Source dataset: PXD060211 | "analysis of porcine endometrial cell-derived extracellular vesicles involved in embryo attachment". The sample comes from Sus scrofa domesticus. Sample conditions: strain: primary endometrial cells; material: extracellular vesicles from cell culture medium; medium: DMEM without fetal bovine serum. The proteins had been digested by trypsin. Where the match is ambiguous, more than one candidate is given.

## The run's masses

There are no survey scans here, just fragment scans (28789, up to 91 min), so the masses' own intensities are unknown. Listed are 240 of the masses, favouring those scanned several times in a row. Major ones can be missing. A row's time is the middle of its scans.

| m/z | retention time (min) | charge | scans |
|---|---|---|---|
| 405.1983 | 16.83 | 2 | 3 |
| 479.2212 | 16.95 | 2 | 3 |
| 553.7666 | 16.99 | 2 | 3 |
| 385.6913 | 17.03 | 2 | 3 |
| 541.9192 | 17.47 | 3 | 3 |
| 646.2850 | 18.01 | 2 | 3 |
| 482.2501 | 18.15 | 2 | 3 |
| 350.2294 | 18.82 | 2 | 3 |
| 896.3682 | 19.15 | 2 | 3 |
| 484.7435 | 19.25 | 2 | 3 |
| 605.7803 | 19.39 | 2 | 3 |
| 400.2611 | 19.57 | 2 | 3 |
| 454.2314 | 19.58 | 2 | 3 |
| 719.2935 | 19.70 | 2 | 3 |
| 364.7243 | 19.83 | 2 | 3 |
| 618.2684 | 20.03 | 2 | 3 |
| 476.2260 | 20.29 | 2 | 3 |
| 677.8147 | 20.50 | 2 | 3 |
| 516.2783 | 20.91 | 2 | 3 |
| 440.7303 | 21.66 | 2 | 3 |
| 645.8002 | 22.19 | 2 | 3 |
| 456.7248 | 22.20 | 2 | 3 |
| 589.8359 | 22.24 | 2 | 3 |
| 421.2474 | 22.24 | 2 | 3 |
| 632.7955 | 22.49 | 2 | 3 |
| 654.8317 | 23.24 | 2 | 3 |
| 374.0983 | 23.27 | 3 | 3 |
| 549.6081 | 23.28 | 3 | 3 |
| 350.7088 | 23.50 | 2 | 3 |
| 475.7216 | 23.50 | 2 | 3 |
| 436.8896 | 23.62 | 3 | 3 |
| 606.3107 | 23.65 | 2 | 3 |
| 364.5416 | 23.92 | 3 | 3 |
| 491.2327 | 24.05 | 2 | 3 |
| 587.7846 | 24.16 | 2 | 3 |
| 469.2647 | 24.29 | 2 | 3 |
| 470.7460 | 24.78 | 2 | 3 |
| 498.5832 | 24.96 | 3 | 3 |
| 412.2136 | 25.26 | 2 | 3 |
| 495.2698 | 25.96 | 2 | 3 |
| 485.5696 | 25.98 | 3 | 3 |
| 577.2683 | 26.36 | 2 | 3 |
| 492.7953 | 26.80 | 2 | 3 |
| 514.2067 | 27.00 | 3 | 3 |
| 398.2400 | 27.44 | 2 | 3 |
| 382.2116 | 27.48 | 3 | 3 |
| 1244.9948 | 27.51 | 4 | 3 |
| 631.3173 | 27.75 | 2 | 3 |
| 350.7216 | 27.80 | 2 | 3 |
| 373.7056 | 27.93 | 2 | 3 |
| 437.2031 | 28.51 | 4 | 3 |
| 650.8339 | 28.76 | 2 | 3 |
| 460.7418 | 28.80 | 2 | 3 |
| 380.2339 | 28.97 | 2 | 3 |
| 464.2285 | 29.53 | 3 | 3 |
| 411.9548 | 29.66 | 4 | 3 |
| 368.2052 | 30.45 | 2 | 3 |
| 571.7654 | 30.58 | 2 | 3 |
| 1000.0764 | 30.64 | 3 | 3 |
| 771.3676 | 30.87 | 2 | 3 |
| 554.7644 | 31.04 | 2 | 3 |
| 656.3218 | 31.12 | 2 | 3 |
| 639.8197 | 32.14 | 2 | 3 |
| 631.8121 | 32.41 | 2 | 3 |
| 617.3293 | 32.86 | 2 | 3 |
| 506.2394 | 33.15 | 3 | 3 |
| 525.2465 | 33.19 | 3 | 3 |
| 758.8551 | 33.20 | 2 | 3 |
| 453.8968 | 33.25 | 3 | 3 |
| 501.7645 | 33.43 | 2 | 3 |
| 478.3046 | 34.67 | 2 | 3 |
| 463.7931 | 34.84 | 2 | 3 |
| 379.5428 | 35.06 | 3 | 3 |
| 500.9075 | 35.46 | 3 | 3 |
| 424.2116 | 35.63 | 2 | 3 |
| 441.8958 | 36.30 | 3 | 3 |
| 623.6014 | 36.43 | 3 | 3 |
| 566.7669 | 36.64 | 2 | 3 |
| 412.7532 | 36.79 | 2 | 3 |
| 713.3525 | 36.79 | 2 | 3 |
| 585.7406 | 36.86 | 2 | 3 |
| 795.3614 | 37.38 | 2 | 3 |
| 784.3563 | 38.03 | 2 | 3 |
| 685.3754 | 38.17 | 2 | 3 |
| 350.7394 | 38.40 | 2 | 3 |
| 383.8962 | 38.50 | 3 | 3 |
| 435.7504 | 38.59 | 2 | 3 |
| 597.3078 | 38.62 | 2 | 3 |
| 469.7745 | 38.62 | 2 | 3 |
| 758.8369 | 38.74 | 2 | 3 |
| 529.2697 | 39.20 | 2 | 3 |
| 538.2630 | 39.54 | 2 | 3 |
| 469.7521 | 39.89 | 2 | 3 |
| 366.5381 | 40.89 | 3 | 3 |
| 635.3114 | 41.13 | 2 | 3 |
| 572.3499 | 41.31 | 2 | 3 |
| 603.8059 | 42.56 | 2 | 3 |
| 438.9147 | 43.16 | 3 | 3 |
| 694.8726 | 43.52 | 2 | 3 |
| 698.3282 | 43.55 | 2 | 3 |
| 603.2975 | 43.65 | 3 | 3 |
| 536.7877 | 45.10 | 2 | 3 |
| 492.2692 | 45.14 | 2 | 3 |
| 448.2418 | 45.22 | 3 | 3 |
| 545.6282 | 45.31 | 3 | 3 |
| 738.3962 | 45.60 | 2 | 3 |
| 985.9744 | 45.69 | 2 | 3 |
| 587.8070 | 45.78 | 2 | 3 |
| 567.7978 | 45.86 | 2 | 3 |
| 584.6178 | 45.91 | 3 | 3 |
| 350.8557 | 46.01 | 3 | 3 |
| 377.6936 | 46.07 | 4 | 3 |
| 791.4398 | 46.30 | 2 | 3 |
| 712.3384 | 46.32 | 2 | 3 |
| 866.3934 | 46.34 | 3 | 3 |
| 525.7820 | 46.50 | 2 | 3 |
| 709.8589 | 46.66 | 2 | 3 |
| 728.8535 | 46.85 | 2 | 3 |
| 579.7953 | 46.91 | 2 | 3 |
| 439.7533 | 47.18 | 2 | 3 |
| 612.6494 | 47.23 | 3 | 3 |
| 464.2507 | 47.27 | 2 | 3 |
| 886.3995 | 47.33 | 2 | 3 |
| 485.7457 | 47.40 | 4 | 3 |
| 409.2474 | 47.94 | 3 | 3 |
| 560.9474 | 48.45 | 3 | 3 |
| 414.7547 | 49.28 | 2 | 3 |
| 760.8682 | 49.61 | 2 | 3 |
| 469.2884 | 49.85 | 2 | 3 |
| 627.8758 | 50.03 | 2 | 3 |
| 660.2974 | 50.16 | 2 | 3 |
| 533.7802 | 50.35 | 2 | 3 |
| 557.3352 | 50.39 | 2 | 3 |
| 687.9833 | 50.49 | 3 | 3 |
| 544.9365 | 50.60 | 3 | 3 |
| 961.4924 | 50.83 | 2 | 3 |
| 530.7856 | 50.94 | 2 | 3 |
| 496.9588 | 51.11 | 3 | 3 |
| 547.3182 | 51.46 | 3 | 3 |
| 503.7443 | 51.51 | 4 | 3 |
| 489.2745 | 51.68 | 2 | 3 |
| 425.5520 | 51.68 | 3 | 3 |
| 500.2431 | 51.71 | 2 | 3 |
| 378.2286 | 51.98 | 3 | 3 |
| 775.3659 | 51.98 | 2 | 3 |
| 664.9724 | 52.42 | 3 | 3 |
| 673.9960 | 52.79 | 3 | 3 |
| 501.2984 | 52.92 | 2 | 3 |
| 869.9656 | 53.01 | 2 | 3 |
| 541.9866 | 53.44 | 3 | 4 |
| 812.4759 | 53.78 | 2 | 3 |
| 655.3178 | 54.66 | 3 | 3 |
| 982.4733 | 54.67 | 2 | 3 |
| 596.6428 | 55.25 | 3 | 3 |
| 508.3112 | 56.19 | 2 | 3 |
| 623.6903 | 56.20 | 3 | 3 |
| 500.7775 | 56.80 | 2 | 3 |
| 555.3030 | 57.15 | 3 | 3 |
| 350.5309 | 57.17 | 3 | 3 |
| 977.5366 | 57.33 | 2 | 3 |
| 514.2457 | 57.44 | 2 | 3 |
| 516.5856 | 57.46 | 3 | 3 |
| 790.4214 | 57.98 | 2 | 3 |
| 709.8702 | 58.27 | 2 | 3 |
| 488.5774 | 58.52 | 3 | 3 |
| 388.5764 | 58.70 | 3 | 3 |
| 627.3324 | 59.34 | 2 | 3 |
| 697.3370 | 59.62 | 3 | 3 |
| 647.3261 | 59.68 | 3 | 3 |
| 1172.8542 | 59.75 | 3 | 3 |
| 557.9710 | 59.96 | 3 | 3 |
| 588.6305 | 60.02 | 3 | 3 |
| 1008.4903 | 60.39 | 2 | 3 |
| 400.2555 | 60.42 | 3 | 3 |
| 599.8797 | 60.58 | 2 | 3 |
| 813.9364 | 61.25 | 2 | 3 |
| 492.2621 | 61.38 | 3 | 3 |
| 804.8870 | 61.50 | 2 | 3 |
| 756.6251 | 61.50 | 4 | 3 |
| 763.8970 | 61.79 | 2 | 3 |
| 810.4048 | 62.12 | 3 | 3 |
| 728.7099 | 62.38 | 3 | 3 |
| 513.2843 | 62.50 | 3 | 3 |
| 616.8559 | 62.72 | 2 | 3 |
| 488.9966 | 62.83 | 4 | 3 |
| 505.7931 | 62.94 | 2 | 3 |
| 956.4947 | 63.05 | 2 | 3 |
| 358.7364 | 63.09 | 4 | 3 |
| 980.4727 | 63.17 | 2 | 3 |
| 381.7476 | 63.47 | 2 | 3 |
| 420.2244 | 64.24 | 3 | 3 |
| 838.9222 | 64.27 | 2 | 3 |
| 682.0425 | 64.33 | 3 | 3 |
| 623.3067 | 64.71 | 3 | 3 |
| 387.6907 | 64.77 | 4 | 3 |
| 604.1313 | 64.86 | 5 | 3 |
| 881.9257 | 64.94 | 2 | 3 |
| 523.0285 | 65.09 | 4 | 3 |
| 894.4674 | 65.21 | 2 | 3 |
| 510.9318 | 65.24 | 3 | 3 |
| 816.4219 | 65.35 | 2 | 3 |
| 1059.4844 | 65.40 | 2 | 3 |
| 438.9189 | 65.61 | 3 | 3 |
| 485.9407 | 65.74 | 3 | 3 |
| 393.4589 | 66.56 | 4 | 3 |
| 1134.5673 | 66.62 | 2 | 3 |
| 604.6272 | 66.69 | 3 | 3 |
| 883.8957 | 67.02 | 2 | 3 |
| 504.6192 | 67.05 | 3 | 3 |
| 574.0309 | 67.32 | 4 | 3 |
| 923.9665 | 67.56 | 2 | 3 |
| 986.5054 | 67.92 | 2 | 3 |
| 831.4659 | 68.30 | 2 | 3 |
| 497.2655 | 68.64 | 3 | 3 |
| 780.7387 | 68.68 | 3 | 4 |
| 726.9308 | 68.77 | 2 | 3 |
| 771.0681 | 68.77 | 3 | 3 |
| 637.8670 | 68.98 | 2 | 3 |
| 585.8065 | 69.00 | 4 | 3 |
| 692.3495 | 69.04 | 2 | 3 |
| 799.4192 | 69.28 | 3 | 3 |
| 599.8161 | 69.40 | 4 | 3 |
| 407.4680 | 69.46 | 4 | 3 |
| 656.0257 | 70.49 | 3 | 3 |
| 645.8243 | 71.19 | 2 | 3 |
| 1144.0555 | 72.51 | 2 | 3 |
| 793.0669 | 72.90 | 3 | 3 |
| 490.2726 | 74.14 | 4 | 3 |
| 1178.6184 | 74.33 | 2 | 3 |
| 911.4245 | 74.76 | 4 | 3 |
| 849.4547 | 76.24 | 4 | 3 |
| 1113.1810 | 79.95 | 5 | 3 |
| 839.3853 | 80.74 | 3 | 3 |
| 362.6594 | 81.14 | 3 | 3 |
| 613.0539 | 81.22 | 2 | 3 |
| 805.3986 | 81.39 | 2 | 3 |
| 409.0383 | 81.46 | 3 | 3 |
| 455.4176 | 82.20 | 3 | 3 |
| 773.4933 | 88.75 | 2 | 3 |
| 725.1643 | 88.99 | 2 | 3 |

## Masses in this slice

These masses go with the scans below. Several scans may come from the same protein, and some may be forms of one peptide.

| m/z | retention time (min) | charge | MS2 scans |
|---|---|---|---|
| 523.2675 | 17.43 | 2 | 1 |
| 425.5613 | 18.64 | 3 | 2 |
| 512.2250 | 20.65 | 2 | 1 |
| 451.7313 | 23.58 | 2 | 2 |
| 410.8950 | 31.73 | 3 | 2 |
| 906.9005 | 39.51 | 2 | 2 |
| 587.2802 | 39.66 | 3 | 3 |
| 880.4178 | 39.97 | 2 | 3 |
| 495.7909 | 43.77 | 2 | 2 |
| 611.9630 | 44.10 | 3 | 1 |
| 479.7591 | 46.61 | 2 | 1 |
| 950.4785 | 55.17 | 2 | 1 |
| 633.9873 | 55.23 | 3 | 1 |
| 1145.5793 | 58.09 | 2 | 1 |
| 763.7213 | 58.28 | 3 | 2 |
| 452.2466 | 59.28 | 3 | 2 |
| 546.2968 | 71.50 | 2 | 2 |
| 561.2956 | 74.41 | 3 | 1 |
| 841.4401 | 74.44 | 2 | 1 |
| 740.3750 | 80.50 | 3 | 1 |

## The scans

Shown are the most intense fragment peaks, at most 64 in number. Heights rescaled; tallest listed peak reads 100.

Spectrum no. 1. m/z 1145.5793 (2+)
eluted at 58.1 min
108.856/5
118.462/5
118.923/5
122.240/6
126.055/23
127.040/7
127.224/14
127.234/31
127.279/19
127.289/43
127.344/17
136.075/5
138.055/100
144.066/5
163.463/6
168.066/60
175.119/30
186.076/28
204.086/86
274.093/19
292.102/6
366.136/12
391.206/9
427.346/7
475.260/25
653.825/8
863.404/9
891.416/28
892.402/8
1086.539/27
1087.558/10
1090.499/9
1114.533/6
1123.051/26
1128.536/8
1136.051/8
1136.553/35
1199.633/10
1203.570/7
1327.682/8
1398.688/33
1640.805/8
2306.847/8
Putative peptide: AYREELEAQLGPVTQETQAR with an M+1 precursor (strong)
Marked peaks:
136.075	Imm-Y
175.119	y1
391.206	b3
475.260	y4
891.416	b7
1086.539	y10
1090.499	b9
1136.051	precursor-18^2
1136.553	precursor-17^2
1199.633	y11
1203.570	b10
1327.682	y12

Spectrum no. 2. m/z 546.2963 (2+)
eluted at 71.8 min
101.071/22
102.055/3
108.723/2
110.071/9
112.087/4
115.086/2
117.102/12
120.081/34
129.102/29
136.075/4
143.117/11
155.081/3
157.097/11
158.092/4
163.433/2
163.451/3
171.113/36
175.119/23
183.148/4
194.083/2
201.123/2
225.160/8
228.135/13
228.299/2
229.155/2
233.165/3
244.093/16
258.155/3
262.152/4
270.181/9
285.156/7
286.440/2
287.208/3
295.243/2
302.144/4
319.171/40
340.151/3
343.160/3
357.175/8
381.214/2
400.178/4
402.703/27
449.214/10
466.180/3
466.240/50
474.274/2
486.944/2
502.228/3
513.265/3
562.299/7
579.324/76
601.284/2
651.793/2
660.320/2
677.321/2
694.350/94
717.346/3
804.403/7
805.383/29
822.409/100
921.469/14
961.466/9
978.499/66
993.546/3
Putative peptide: LGVQDLFGSR (very strong)
Marked peaks:
101.071	Imm-Q
112.087	Imm-R-17
120.081	Imm-F
129.102	GV-28 internal
143.117	a2
157.097	GV internal
158.092	y1-17
171.113	b2
175.119	y1
228.135	VQ internal
244.093	QD internal
262.152	y2
270.181	b3
285.156	GVQ internal
302.144	y3-17
319.171	y3
343.160	VQD internal
357.175	QDL internal
381.214	b4-17
402.703	y7-18^2
449.214	y4-17
466.240	y4
513.265	b5
562.299	y5-17
579.324	y5
677.321	y6-17
694.350	y6
804.403	y7-18
805.383	y7-17
822.409	y7
961.466	y9-17
978.499	y9

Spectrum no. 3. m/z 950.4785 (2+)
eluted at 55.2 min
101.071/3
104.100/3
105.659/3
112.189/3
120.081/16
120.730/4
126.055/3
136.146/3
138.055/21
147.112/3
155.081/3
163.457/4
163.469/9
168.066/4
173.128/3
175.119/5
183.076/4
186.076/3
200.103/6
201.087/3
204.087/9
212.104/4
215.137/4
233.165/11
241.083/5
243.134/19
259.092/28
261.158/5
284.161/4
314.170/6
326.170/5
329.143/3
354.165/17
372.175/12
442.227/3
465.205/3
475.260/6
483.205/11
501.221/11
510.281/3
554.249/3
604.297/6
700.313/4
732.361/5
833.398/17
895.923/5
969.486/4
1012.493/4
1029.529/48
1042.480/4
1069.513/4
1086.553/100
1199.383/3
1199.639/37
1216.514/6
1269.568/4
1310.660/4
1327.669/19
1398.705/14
Putative peptide: EELEAQLGPVTQETQAR with an M+1 precursor (very strong)
Marked peaks:
101.071	Imm-Q
155.081	GP internal
175.119	y1
183.076	EA-18 internal
200.103	AQ internal
201.087	EA internal
215.137	EL-28 internal
241.083	b2-18
243.134	EL internal
259.092	b2
314.170	LEA internal
329.143	EAQ internal
354.165	b3-18
372.175	b3
442.227	LEAQ internal
475.260	y4
483.205	b4-18
501.221	b4
554.249	b5-18
604.297	y5
700.313	b6
732.361	y6
1012.493	y9-17
1029.529	y9
1086.553	y10
1199.639	y11
1310.660	y12-17

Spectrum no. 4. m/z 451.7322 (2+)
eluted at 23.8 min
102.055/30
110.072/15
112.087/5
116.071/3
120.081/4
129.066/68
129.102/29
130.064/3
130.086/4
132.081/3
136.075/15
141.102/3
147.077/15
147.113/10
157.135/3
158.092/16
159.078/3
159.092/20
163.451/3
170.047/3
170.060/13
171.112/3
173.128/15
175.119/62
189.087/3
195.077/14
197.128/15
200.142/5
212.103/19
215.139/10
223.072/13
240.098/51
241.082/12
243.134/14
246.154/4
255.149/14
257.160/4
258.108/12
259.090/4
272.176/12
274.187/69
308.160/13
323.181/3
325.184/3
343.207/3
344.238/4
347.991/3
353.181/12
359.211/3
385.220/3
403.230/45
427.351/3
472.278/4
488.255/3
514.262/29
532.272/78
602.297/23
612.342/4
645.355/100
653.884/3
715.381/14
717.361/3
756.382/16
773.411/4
Putative peptide: EQLEEVR (very strong)
Marked peaks:
102.055	a1
112.087	Imm-R-17
158.092	y1-17
175.119	y1
215.139	LE-28 internal
240.098	b2-18
241.082	b2-17
243.134	LE internal
257.160	y2-17
258.108	b2
259.090	EE internal
274.187	y2
323.181	y5^2
353.181	b3-18
385.220	y3-18
403.230	y3
514.262	y4-18
532.272	y4
645.355	y5
756.382	y6-17
773.411	y6

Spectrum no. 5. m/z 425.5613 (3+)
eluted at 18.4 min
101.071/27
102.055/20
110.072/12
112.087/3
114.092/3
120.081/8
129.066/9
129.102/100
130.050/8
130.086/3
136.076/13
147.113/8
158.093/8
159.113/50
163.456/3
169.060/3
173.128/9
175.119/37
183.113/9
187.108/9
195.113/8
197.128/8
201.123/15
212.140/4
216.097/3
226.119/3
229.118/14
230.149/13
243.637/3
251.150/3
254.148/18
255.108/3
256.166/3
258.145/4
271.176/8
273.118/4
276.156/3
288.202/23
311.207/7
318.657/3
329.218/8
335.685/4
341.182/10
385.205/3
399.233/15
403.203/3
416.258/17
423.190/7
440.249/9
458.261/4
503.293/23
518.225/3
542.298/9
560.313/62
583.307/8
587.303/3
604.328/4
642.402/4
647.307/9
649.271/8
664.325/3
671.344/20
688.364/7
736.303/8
Putative peptide: TKVEEQGSQLR (very strong)
Marked peaks:
101.071	Imm-Q
102.055	Imm-E
112.087	Imm-R-17
158.093	y1-17
175.119	y1
212.140	b2-18
230.149	b2
243.637	y4-17^2
255.108	QGS-18 internal
271.176	y2-17
273.118	QGS internal
288.202	y2
311.207	b3-18
329.218	b3
335.685	y6-18^2
399.233	y3-17
416.258	y3
440.249	b4-18
458.261	b4
503.293	y4
542.298	y5-18
560.313	y5
587.303	b5
671.344	y6-17

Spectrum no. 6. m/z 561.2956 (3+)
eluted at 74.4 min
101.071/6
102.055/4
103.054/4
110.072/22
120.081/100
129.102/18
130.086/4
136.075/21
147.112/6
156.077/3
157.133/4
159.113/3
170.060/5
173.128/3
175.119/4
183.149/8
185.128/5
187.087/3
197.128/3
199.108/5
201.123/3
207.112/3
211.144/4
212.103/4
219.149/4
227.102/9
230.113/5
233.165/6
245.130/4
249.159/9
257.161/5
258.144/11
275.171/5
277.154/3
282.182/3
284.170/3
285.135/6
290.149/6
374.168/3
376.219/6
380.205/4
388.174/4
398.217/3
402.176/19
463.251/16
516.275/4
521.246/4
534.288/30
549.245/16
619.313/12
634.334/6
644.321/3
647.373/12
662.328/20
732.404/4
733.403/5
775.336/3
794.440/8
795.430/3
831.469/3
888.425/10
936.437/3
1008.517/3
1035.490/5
Putative peptide: TYHFLPEFLASTQK (strong)
Marked peaks:
101.071	Imm-Q
102.055	Imm-E
110.072	Imm-H
120.081	Imm-F
129.102	y1-18
130.086	y1-17
136.075	Imm-Y
147.112	y1
157.133	LA-28 internal
183.149	LP-28 internal
185.128	LA internal
199.108	PE-28 internal
211.144	LP internal
212.103	TQ-18 internal
227.102	PE internal
230.113	TQ internal
257.161	y2-18
258.144	y2-17
275.171	y2
285.135	HF internal
374.168	PEF internal
376.219	y3
398.217	HFL internal
402.176	b3
463.251	y4
516.275	y5-18
521.246	a4
534.288	y5
549.245	b4
634.334	a5
644.321	b5-18
647.373	y6
662.328	b5
794.440	y7
888.425	b7
1035.490	b8

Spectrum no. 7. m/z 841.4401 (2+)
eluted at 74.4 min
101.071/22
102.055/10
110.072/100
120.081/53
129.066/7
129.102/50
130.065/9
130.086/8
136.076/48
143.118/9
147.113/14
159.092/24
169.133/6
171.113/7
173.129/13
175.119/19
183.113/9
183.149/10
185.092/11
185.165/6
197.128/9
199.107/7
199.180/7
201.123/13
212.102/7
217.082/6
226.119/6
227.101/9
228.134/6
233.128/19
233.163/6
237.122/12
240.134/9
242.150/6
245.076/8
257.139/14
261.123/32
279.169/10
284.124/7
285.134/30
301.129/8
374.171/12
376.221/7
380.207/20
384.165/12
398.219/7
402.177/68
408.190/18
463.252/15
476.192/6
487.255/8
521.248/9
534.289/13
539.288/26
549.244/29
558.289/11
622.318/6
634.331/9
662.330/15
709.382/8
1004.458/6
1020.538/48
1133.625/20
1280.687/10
Same neutral mass as scan 6, at another charge and at about the same time. Recurring here: that scan's b3, b4, b5, y1, y3, y4 and y5.
Putative peptide: TYHFLPEFLASTQK (strong)
Marked peaks:
101.071	Imm-Q
102.055	Imm-E
110.072	Imm-H
120.081	Imm-F
129.102	y1-18
130.086	y1-17
136.076	Imm-Y
147.113	y1
199.107	PE-28 internal
227.101	PE internal
237.122	a2
257.139	HF-28 internal
285.134	HF internal
301.129	YH internal
374.171	PEF internal
376.221	y3
384.165	b3-18
398.219	HFL internal
402.177	b3
463.252	y4
487.255	FLPE internal
521.248	a4
534.289	y5
549.244	b4
558.289	PEFLA internal
662.330	b5
709.382	y12^2
1020.538	y9
1133.625	y10
1280.687	y11

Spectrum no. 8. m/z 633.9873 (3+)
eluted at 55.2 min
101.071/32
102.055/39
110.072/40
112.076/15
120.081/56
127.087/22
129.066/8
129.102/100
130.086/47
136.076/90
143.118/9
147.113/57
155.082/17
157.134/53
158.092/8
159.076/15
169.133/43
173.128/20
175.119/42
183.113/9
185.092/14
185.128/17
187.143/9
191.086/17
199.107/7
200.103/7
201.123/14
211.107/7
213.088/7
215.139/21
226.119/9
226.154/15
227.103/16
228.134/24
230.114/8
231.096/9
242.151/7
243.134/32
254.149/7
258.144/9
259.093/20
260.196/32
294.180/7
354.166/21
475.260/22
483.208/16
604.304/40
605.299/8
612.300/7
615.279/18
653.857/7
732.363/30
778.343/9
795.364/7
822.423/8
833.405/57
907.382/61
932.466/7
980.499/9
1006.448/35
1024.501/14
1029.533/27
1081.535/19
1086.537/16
Putative peptide: EELEAQLGPVTQETQAR with an M+1 precursor (very strong)
Marked peaks:
101.071	Imm-Q
102.055	a1
158.092	y1-17
175.119	y1
231.096	a2
254.149	GPV internal
259.093	b2
354.166	b3-18
475.260	y4
483.208	b4-18
604.304	y5
732.363	y6
833.405	y7
1029.533	y9

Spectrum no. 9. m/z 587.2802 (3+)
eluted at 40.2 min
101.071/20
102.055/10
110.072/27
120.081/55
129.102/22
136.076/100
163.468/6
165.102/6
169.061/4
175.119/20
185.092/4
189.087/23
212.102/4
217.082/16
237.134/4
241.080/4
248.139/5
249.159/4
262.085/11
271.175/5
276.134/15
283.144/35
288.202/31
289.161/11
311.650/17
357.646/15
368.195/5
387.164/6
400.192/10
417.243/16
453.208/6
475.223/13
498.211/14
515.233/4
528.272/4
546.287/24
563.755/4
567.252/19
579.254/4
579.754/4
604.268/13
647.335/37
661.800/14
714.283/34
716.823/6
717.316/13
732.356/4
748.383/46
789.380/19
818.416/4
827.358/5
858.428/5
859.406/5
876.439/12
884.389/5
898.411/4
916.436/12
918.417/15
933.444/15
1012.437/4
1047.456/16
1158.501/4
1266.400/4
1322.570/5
Putative peptide: SEVHNM(+15.99)LGQTTEELR (very strong)
Marked peaks:
101.071	Imm-Q
102.055	Imm-E
110.072	Imm-H
175.119	y1
189.087	a2
217.082	b2
237.134	VH internal
262.085	NM(+15.99) internal
271.175	y2-17
288.202	y2
357.646	b6^2
417.243	y3
453.208	b4
498.211	b9-17^2
528.272	y4-18
546.287	y4
567.252	b5
647.335	y5
714.283	b6
748.383	y6
827.358	b7
858.428	y7-18
859.406	y7-17
876.439	y7
884.389	b8
916.436	y8-17
1012.437	b9

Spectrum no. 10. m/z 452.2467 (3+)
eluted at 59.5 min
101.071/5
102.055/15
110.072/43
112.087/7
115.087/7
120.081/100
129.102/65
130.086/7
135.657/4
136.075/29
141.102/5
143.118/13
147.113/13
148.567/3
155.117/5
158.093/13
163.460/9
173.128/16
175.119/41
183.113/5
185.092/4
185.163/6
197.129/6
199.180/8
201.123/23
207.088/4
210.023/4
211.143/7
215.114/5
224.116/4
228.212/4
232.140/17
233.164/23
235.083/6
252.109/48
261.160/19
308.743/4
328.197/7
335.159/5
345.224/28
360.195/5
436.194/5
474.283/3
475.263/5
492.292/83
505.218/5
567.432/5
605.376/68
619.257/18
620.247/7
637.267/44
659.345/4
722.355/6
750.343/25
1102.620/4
Putative peptide: HNPSSNILFLGR (very strong)
Marked peaks:
110.072	Imm-H
112.087	Imm-R-17
120.081	Imm-F
158.093	y1-17
175.119	y1
185.092	PS internal
215.114	y2-17
224.116	a2
232.140	y2
233.164	LF-28 internal
235.083	b2-17
252.109	b2
261.160	LF internal
328.197	y3-17
345.224	y3
436.194	b4
474.283	y4-18
475.263	y4-17
492.292	y4
505.218	b5-18
605.376	y5
619.257	b6-18
620.247	b6-17
637.267	b6

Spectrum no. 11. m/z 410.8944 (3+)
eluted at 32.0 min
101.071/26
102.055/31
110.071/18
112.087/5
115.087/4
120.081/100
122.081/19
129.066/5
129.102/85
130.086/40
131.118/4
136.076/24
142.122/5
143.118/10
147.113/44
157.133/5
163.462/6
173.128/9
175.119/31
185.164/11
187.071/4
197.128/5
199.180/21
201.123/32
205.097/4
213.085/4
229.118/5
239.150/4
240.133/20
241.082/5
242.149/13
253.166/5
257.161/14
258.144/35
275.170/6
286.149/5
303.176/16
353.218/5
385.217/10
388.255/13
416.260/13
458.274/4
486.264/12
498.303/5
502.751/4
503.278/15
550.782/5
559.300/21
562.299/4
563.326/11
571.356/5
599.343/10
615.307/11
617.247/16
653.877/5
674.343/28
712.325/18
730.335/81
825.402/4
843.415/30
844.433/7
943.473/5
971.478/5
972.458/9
Putative peptide: LLRDTEDLQK (very strong)
Marked peaks:
101.071	Imm-Q
102.055	Imm-E
112.087	Imm-R-17
129.102	y1-18
130.086	y1-17
147.113	y1
199.180	a2
257.161	y2-18
258.144	y2-17
275.170	y2
385.217	LRD internal
388.255	y3
486.264	y4-17
498.303	b4
502.751	y8^2
503.278	y4
550.782	y9-17^2
559.300	y9^2
571.356	a5
599.343	b5
615.307	y5-17
825.402	b7-18
843.415	b7

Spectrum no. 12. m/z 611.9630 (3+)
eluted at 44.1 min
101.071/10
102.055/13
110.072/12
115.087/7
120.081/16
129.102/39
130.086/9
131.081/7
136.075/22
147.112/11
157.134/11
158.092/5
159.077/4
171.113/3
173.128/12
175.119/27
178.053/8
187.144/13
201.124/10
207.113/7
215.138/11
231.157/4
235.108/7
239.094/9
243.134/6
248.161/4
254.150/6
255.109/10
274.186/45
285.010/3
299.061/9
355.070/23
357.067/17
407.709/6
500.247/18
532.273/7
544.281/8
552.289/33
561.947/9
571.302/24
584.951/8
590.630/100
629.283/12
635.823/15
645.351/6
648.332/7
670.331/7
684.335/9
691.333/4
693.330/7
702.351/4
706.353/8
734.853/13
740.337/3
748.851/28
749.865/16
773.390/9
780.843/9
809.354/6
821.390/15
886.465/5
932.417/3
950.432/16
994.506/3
Compared with scan 4, the neutral mass is about 931.42 Da heavier. Recurring here: scan 4's y1, y2, y4 and y5.
Putative peptide: DRLDEM(+15.99)REQLEEVR (very strong)
Marked peaks:
101.071	Imm-Q
102.055	Imm-E
158.092	y1-17
175.119	y1
255.109	b2-17
274.186	y2
500.247	b4
532.273	y4
590.630	precursor-64^3
629.283	b5
645.351	y5
780.843	b12^2
821.390	b13-18^2
932.417	b7

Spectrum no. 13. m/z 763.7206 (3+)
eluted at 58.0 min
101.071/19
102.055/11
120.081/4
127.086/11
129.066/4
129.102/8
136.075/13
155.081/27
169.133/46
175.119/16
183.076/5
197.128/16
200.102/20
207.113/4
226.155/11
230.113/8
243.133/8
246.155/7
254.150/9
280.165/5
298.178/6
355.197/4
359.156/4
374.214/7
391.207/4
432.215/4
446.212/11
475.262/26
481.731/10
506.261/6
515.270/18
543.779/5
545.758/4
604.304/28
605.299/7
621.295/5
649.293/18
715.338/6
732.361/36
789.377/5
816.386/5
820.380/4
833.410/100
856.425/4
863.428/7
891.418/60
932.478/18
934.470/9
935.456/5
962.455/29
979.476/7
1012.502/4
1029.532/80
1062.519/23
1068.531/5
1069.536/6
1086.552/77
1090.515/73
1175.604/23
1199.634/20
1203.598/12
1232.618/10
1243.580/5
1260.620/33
Putative peptide: AYREELEAQLGPVTQETQAR (very strong)
Marked peaks:
101.071	Imm-Q
102.055	Imm-E
127.086	GP-28 internal
136.075	Imm-Y
155.081	GP internal
169.133	PV-28 internal
175.119	y1
197.128	PV internal
200.102	AQ internal
207.113	a2
230.113	TQ internal
243.133	EL internal
246.155	y2
254.150	GPV internal
280.165	PVT-18 internal
298.178	PVT internal
355.197	GPVT internal
359.156	TQE internal
374.214	y3
391.207	b3
446.212	b7^2
475.262	y4
481.731	b8^2
506.261	y9-18^2
515.270	y9^2
543.779	y10^2
545.758	b9^2
604.304	y5
621.295	a5
649.293	b5
715.338	y6-17
732.361	y6
816.386	y7-17
833.410	y7
863.428	a7
891.418	b7
932.478	y8
962.455	b8
1012.502	y9-17
1029.532	y9
1062.519	a9
1068.531	y10-18
1086.552	y10
1090.515	b9
1175.604	a10
1199.634	y11
1203.598	b10
1232.618	a11
1260.620	b11

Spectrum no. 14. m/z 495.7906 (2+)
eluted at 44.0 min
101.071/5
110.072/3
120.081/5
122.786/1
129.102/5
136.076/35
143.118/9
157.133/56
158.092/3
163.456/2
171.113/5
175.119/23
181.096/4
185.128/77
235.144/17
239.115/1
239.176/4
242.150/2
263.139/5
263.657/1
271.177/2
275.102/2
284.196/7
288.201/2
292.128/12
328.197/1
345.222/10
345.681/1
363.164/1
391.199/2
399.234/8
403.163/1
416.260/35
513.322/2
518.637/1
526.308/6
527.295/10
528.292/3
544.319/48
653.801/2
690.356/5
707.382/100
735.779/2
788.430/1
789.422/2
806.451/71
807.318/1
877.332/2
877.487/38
Putative peptide: LAVYQAGLR (very strong)
Marked peaks:
101.071	Imm-Q
136.076	Imm-Y
143.118	AV-28 internal
157.133	a2
158.092	y1-17
171.113	AV internal
175.119	y1
185.128	b2
235.144	VY-28 internal
242.150	AGL internal
263.139	VY internal
271.177	y2-17
284.196	b3
288.201	y2
292.128	YQ internal
328.197	y3-17
345.222	y3
345.681	y6-17^2
363.164	YQA internal
391.199	VYQ internal
399.234	y4-17
416.260	y4
527.295	y5-17
544.319	y5
690.356	y6-17
707.382	y6
789.422	y7-17
806.451	y7
877.487	y8

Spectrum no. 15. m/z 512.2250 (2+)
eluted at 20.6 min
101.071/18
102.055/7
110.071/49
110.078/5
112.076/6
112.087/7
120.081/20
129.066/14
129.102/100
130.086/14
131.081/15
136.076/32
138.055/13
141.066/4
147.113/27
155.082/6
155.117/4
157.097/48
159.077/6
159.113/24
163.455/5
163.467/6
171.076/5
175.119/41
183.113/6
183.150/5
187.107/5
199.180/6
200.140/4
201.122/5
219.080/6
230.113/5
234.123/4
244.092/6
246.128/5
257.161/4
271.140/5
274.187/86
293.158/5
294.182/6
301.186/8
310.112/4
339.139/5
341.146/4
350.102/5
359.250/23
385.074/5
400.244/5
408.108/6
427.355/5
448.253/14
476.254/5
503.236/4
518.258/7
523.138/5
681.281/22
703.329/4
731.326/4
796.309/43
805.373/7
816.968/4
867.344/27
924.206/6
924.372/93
Putative peptide: VGADM(+31.99)EDVR (strong)
Marked peaks:
101.071	GA-28 internal
102.055	Imm-E
112.087	Imm-R-17
129.066	GA internal
129.102	a2
157.097	b2
175.119	y1
200.140	a3
244.092	GAD internal
257.161	y2-17
274.187	y2
341.146	y5^2
350.102	ADM(+31.99) internal
408.108	DM(+31.99)E internal
518.258	y4
681.281	y5
796.309	y6
867.344	y7
924.372	y8

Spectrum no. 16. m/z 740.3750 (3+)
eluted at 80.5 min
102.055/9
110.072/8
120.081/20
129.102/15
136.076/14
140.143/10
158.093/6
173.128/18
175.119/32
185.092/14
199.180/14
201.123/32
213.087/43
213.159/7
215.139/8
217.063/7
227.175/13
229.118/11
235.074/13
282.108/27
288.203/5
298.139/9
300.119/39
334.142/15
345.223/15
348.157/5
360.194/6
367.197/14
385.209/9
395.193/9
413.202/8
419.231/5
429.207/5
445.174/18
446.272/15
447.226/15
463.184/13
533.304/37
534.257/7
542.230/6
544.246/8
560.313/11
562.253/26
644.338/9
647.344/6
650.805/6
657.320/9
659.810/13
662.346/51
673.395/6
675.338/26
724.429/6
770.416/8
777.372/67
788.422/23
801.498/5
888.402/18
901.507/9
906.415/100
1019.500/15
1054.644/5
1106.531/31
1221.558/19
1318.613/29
Putative peptide: DLSM(+15.99)VILLPDSIEDESTGLR (very strong)
Marked peaks:
102.055	Imm-E
158.093	y1-17
175.119	y1
185.092	PD-28 internal
199.180	IL-28 internal
201.123	a2
213.087	PD internal
213.159	VI internal
217.063	SM(+15.99)-18 internal
227.175	IL internal
229.118	b2
235.074	SM(+15.99) internal
282.108	PDS-18 internal
288.203	y2
298.139	b3-18
300.119	PDS internal
334.142	SM(+15.99)V internal
345.223	y3
348.157	LSM(+15.99) internal
360.194	M(+15.99)VI internal
413.202	LPDS internal
445.174	b4-18
446.272	y4
447.226	LSM(+15.99)V internal
463.184	b4
533.304	y5
534.257	a5
544.246	b5-18
562.253	b5
644.338	y6-18
647.344	a6
650.805	y12-18^2
659.810	y12^2
662.346	y6
675.338	b6
770.416	b7-18
777.372	y7
788.422	b7
888.402	y8-18
901.507	b8
906.415	y8
1019.500	y9
1106.531	y10
1221.558	y11
1318.613	y12

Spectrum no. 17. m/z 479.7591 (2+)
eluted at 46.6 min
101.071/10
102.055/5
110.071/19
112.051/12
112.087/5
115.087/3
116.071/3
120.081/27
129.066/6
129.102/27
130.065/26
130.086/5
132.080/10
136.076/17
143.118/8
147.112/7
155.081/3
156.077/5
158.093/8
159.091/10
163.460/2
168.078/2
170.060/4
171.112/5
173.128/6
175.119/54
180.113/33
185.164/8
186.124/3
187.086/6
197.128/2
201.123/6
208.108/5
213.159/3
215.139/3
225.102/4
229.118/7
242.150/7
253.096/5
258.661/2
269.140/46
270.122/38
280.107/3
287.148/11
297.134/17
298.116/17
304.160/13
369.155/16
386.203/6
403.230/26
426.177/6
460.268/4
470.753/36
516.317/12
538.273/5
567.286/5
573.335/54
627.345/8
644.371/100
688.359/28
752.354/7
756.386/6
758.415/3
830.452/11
Putative peptide: QWAGLVER (very strong)
Marked peaks:
101.071	a1
102.055	Imm-E
112.087	Imm-R-17
129.066	AG internal
143.118	GL-28 internal
158.093	y1-17
159.091	Imm-W
171.112	GL internal
175.119	y1
185.164	LV-28 internal
201.123	VE-28 internal
213.159	LV internal
229.118	VE internal
242.150	AGL internal
258.661	y4^2
287.148	a2
297.134	b2-18
298.116	b2-17
304.160	y2
369.155	b3-17
386.203	y3-17
403.230	y3
426.177	b4-17
470.753	precursor-18^2
516.317	y4
538.273	b5-18
573.335	y5
627.345	y6-17
644.371	y6
830.452	y7

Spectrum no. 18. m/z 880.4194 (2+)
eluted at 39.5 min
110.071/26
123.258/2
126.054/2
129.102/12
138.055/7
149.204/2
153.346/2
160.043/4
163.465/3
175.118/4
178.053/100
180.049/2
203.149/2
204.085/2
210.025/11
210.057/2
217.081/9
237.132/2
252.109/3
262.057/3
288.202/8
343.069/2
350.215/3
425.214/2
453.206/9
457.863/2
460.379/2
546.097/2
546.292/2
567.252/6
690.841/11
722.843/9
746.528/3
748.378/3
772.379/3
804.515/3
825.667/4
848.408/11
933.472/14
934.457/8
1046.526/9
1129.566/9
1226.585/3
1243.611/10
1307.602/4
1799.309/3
Same neutral mass as scan 9, at another charge. Shared peaks include that scan's b2, b4, b5, y1, y2, y4 and y6.
Putative peptide: SEVHNM(+15.99)LGQTTEELR (very strong)
Marked peaks:
110.071	Imm-H
175.118	y1
217.081	b2
288.202	y2
425.214	a4
453.206	b4
546.292	y4
567.252	b5
690.841	y12-64^2
722.843	y12^2
748.378	y6
772.379	y13^2
933.472	y8
1307.602	y11

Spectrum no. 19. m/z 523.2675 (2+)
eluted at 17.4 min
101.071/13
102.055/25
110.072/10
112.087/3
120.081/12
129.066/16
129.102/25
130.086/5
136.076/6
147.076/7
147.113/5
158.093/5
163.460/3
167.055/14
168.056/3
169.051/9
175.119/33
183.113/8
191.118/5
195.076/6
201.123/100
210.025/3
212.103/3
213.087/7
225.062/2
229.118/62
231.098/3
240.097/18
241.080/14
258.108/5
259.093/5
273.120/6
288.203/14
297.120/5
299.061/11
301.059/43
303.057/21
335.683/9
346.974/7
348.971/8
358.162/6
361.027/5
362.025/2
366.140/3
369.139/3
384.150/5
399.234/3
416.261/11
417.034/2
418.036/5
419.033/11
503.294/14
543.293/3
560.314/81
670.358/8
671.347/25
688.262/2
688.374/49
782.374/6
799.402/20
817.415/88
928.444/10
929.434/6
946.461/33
Relative to scan 5, this peptide measures about 229.14 Da lighter. Recurring here: scan 5's y1, y2, y3, y4 and y5. Shifted by that mass: scan 5's b4 to 229.118 (b2 here), b5 to 358.162 (b3 here).
Putative peptide: VEEQGSQLR (very strong)
Marked peaks:
101.071	Imm-Q
102.055	Imm-E
112.087	Imm-R-17
158.093	y1-17
175.119	y1
201.123	a2
229.118	b2
231.098	EE-28 internal
240.097	EQ-18 internal
241.080	EE-18 internal
258.108	EQ internal
259.093	EE internal
273.120	QGS internal
288.203	y2
335.683	y6-18^2
358.162	b3
399.234	y3-17
416.261	y3
503.294	y4
543.293	y5-17
560.314	y5
670.358	y6-18
671.347	y6-17
688.374	y6
799.402	y7-18
817.415	y7
928.444	y8-18
929.434	y8-17
946.461	y8

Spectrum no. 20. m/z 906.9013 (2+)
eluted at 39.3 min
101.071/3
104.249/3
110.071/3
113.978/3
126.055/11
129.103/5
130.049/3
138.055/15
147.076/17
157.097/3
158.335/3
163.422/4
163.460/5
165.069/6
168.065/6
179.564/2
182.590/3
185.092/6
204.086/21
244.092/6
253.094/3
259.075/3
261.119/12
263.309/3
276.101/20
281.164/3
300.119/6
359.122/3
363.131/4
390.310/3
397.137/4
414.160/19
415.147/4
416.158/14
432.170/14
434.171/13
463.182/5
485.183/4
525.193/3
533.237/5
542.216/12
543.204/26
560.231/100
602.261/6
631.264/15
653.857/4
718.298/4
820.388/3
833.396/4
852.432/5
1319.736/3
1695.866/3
Putative peptide: M(+15.99)QSAVSISSSTSAPSDNQ (very strong)
Marked peaks:
101.071	Imm-Q
130.049	y1-17
147.076	y1
157.097	PS-28 internal
185.092	PS internal
244.092	y2-17
259.075	b2-17
261.119	y2
276.101	b2
300.119	PSD internal
359.122	y3-17
363.131	b3
414.160	PSDN internal
416.158	b4-18
434.171	b4
463.182	y4
533.237	b5
542.216	y5-18
543.204	y5-17
560.231	y5
602.261	b6-18
631.264	y6
718.298	y7
820.388	b8

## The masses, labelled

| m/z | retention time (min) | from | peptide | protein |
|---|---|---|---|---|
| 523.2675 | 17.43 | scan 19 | VEEQGSQLR | APOE |
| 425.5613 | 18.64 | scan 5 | TKVEEQGSQLR | APOE |
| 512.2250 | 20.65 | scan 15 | VGADM(+31.99)EDVR | APOE |
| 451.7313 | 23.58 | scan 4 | EQLEEVR | a variant or close relative of APOE |
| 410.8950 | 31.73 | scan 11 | LLRDTEDLQK | a variant or close relative of APOE |
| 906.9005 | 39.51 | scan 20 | M(+15.99)QSAVSISSSTSAPSDNQ | APOE |
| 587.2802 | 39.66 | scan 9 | SEVHNM(+15.99)LGQTTEELR | APOE |
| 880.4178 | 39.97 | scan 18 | SEVHNM(+15.99)LGQTTEELR | APOE |
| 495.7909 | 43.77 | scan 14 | LAVYQAGLR | APOE |
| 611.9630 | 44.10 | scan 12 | DRLDEM(+15.99)REQLEEVR | a variant or close relative of APOE |
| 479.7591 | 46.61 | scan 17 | QWAGLVER | APOE |
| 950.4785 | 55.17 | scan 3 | EELEAQLGPVTQETQAR with an M+1 precursor | APOE |
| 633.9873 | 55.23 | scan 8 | EELEAQLGPVTQETQAR with an M+1 precursor | APOE |
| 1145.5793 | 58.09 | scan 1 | AYREELEAQLGPVTQETQAR with an M+1 precursor | APOE |
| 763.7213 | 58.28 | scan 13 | AYREELEAQLGPVTQETQAR | APOE |
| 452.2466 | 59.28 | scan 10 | HNPSSNILFLGR | SERPINB1 |
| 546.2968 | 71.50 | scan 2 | LGVQDLFGSR | SERPINB1 |
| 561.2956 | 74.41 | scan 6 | TYHFLPEFLASTQK | SERPINB1 |
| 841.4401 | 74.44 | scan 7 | TYHFLPEFLASTQK | SERPINB1 |
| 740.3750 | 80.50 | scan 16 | DLSM(+15.99)VILLPDSIEDESTGLR | SERPINB1 |

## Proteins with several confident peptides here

- Scans 1, 3, 4, 5, 8, 9, 11, 12, 13, 14, 15, 17, 18, 19 and 20: 12 peptides of Apolipoprotein E (APOE, P18650) or of its close relatives.
- Scans 2, 6, 7, 10 and 16: 4 peptides of Leukocyte elastase inhibitor (SERPINB1, P80229). These scans cover residues 97-110, 225-244, 291-300 and 363-374 of its 378 residues.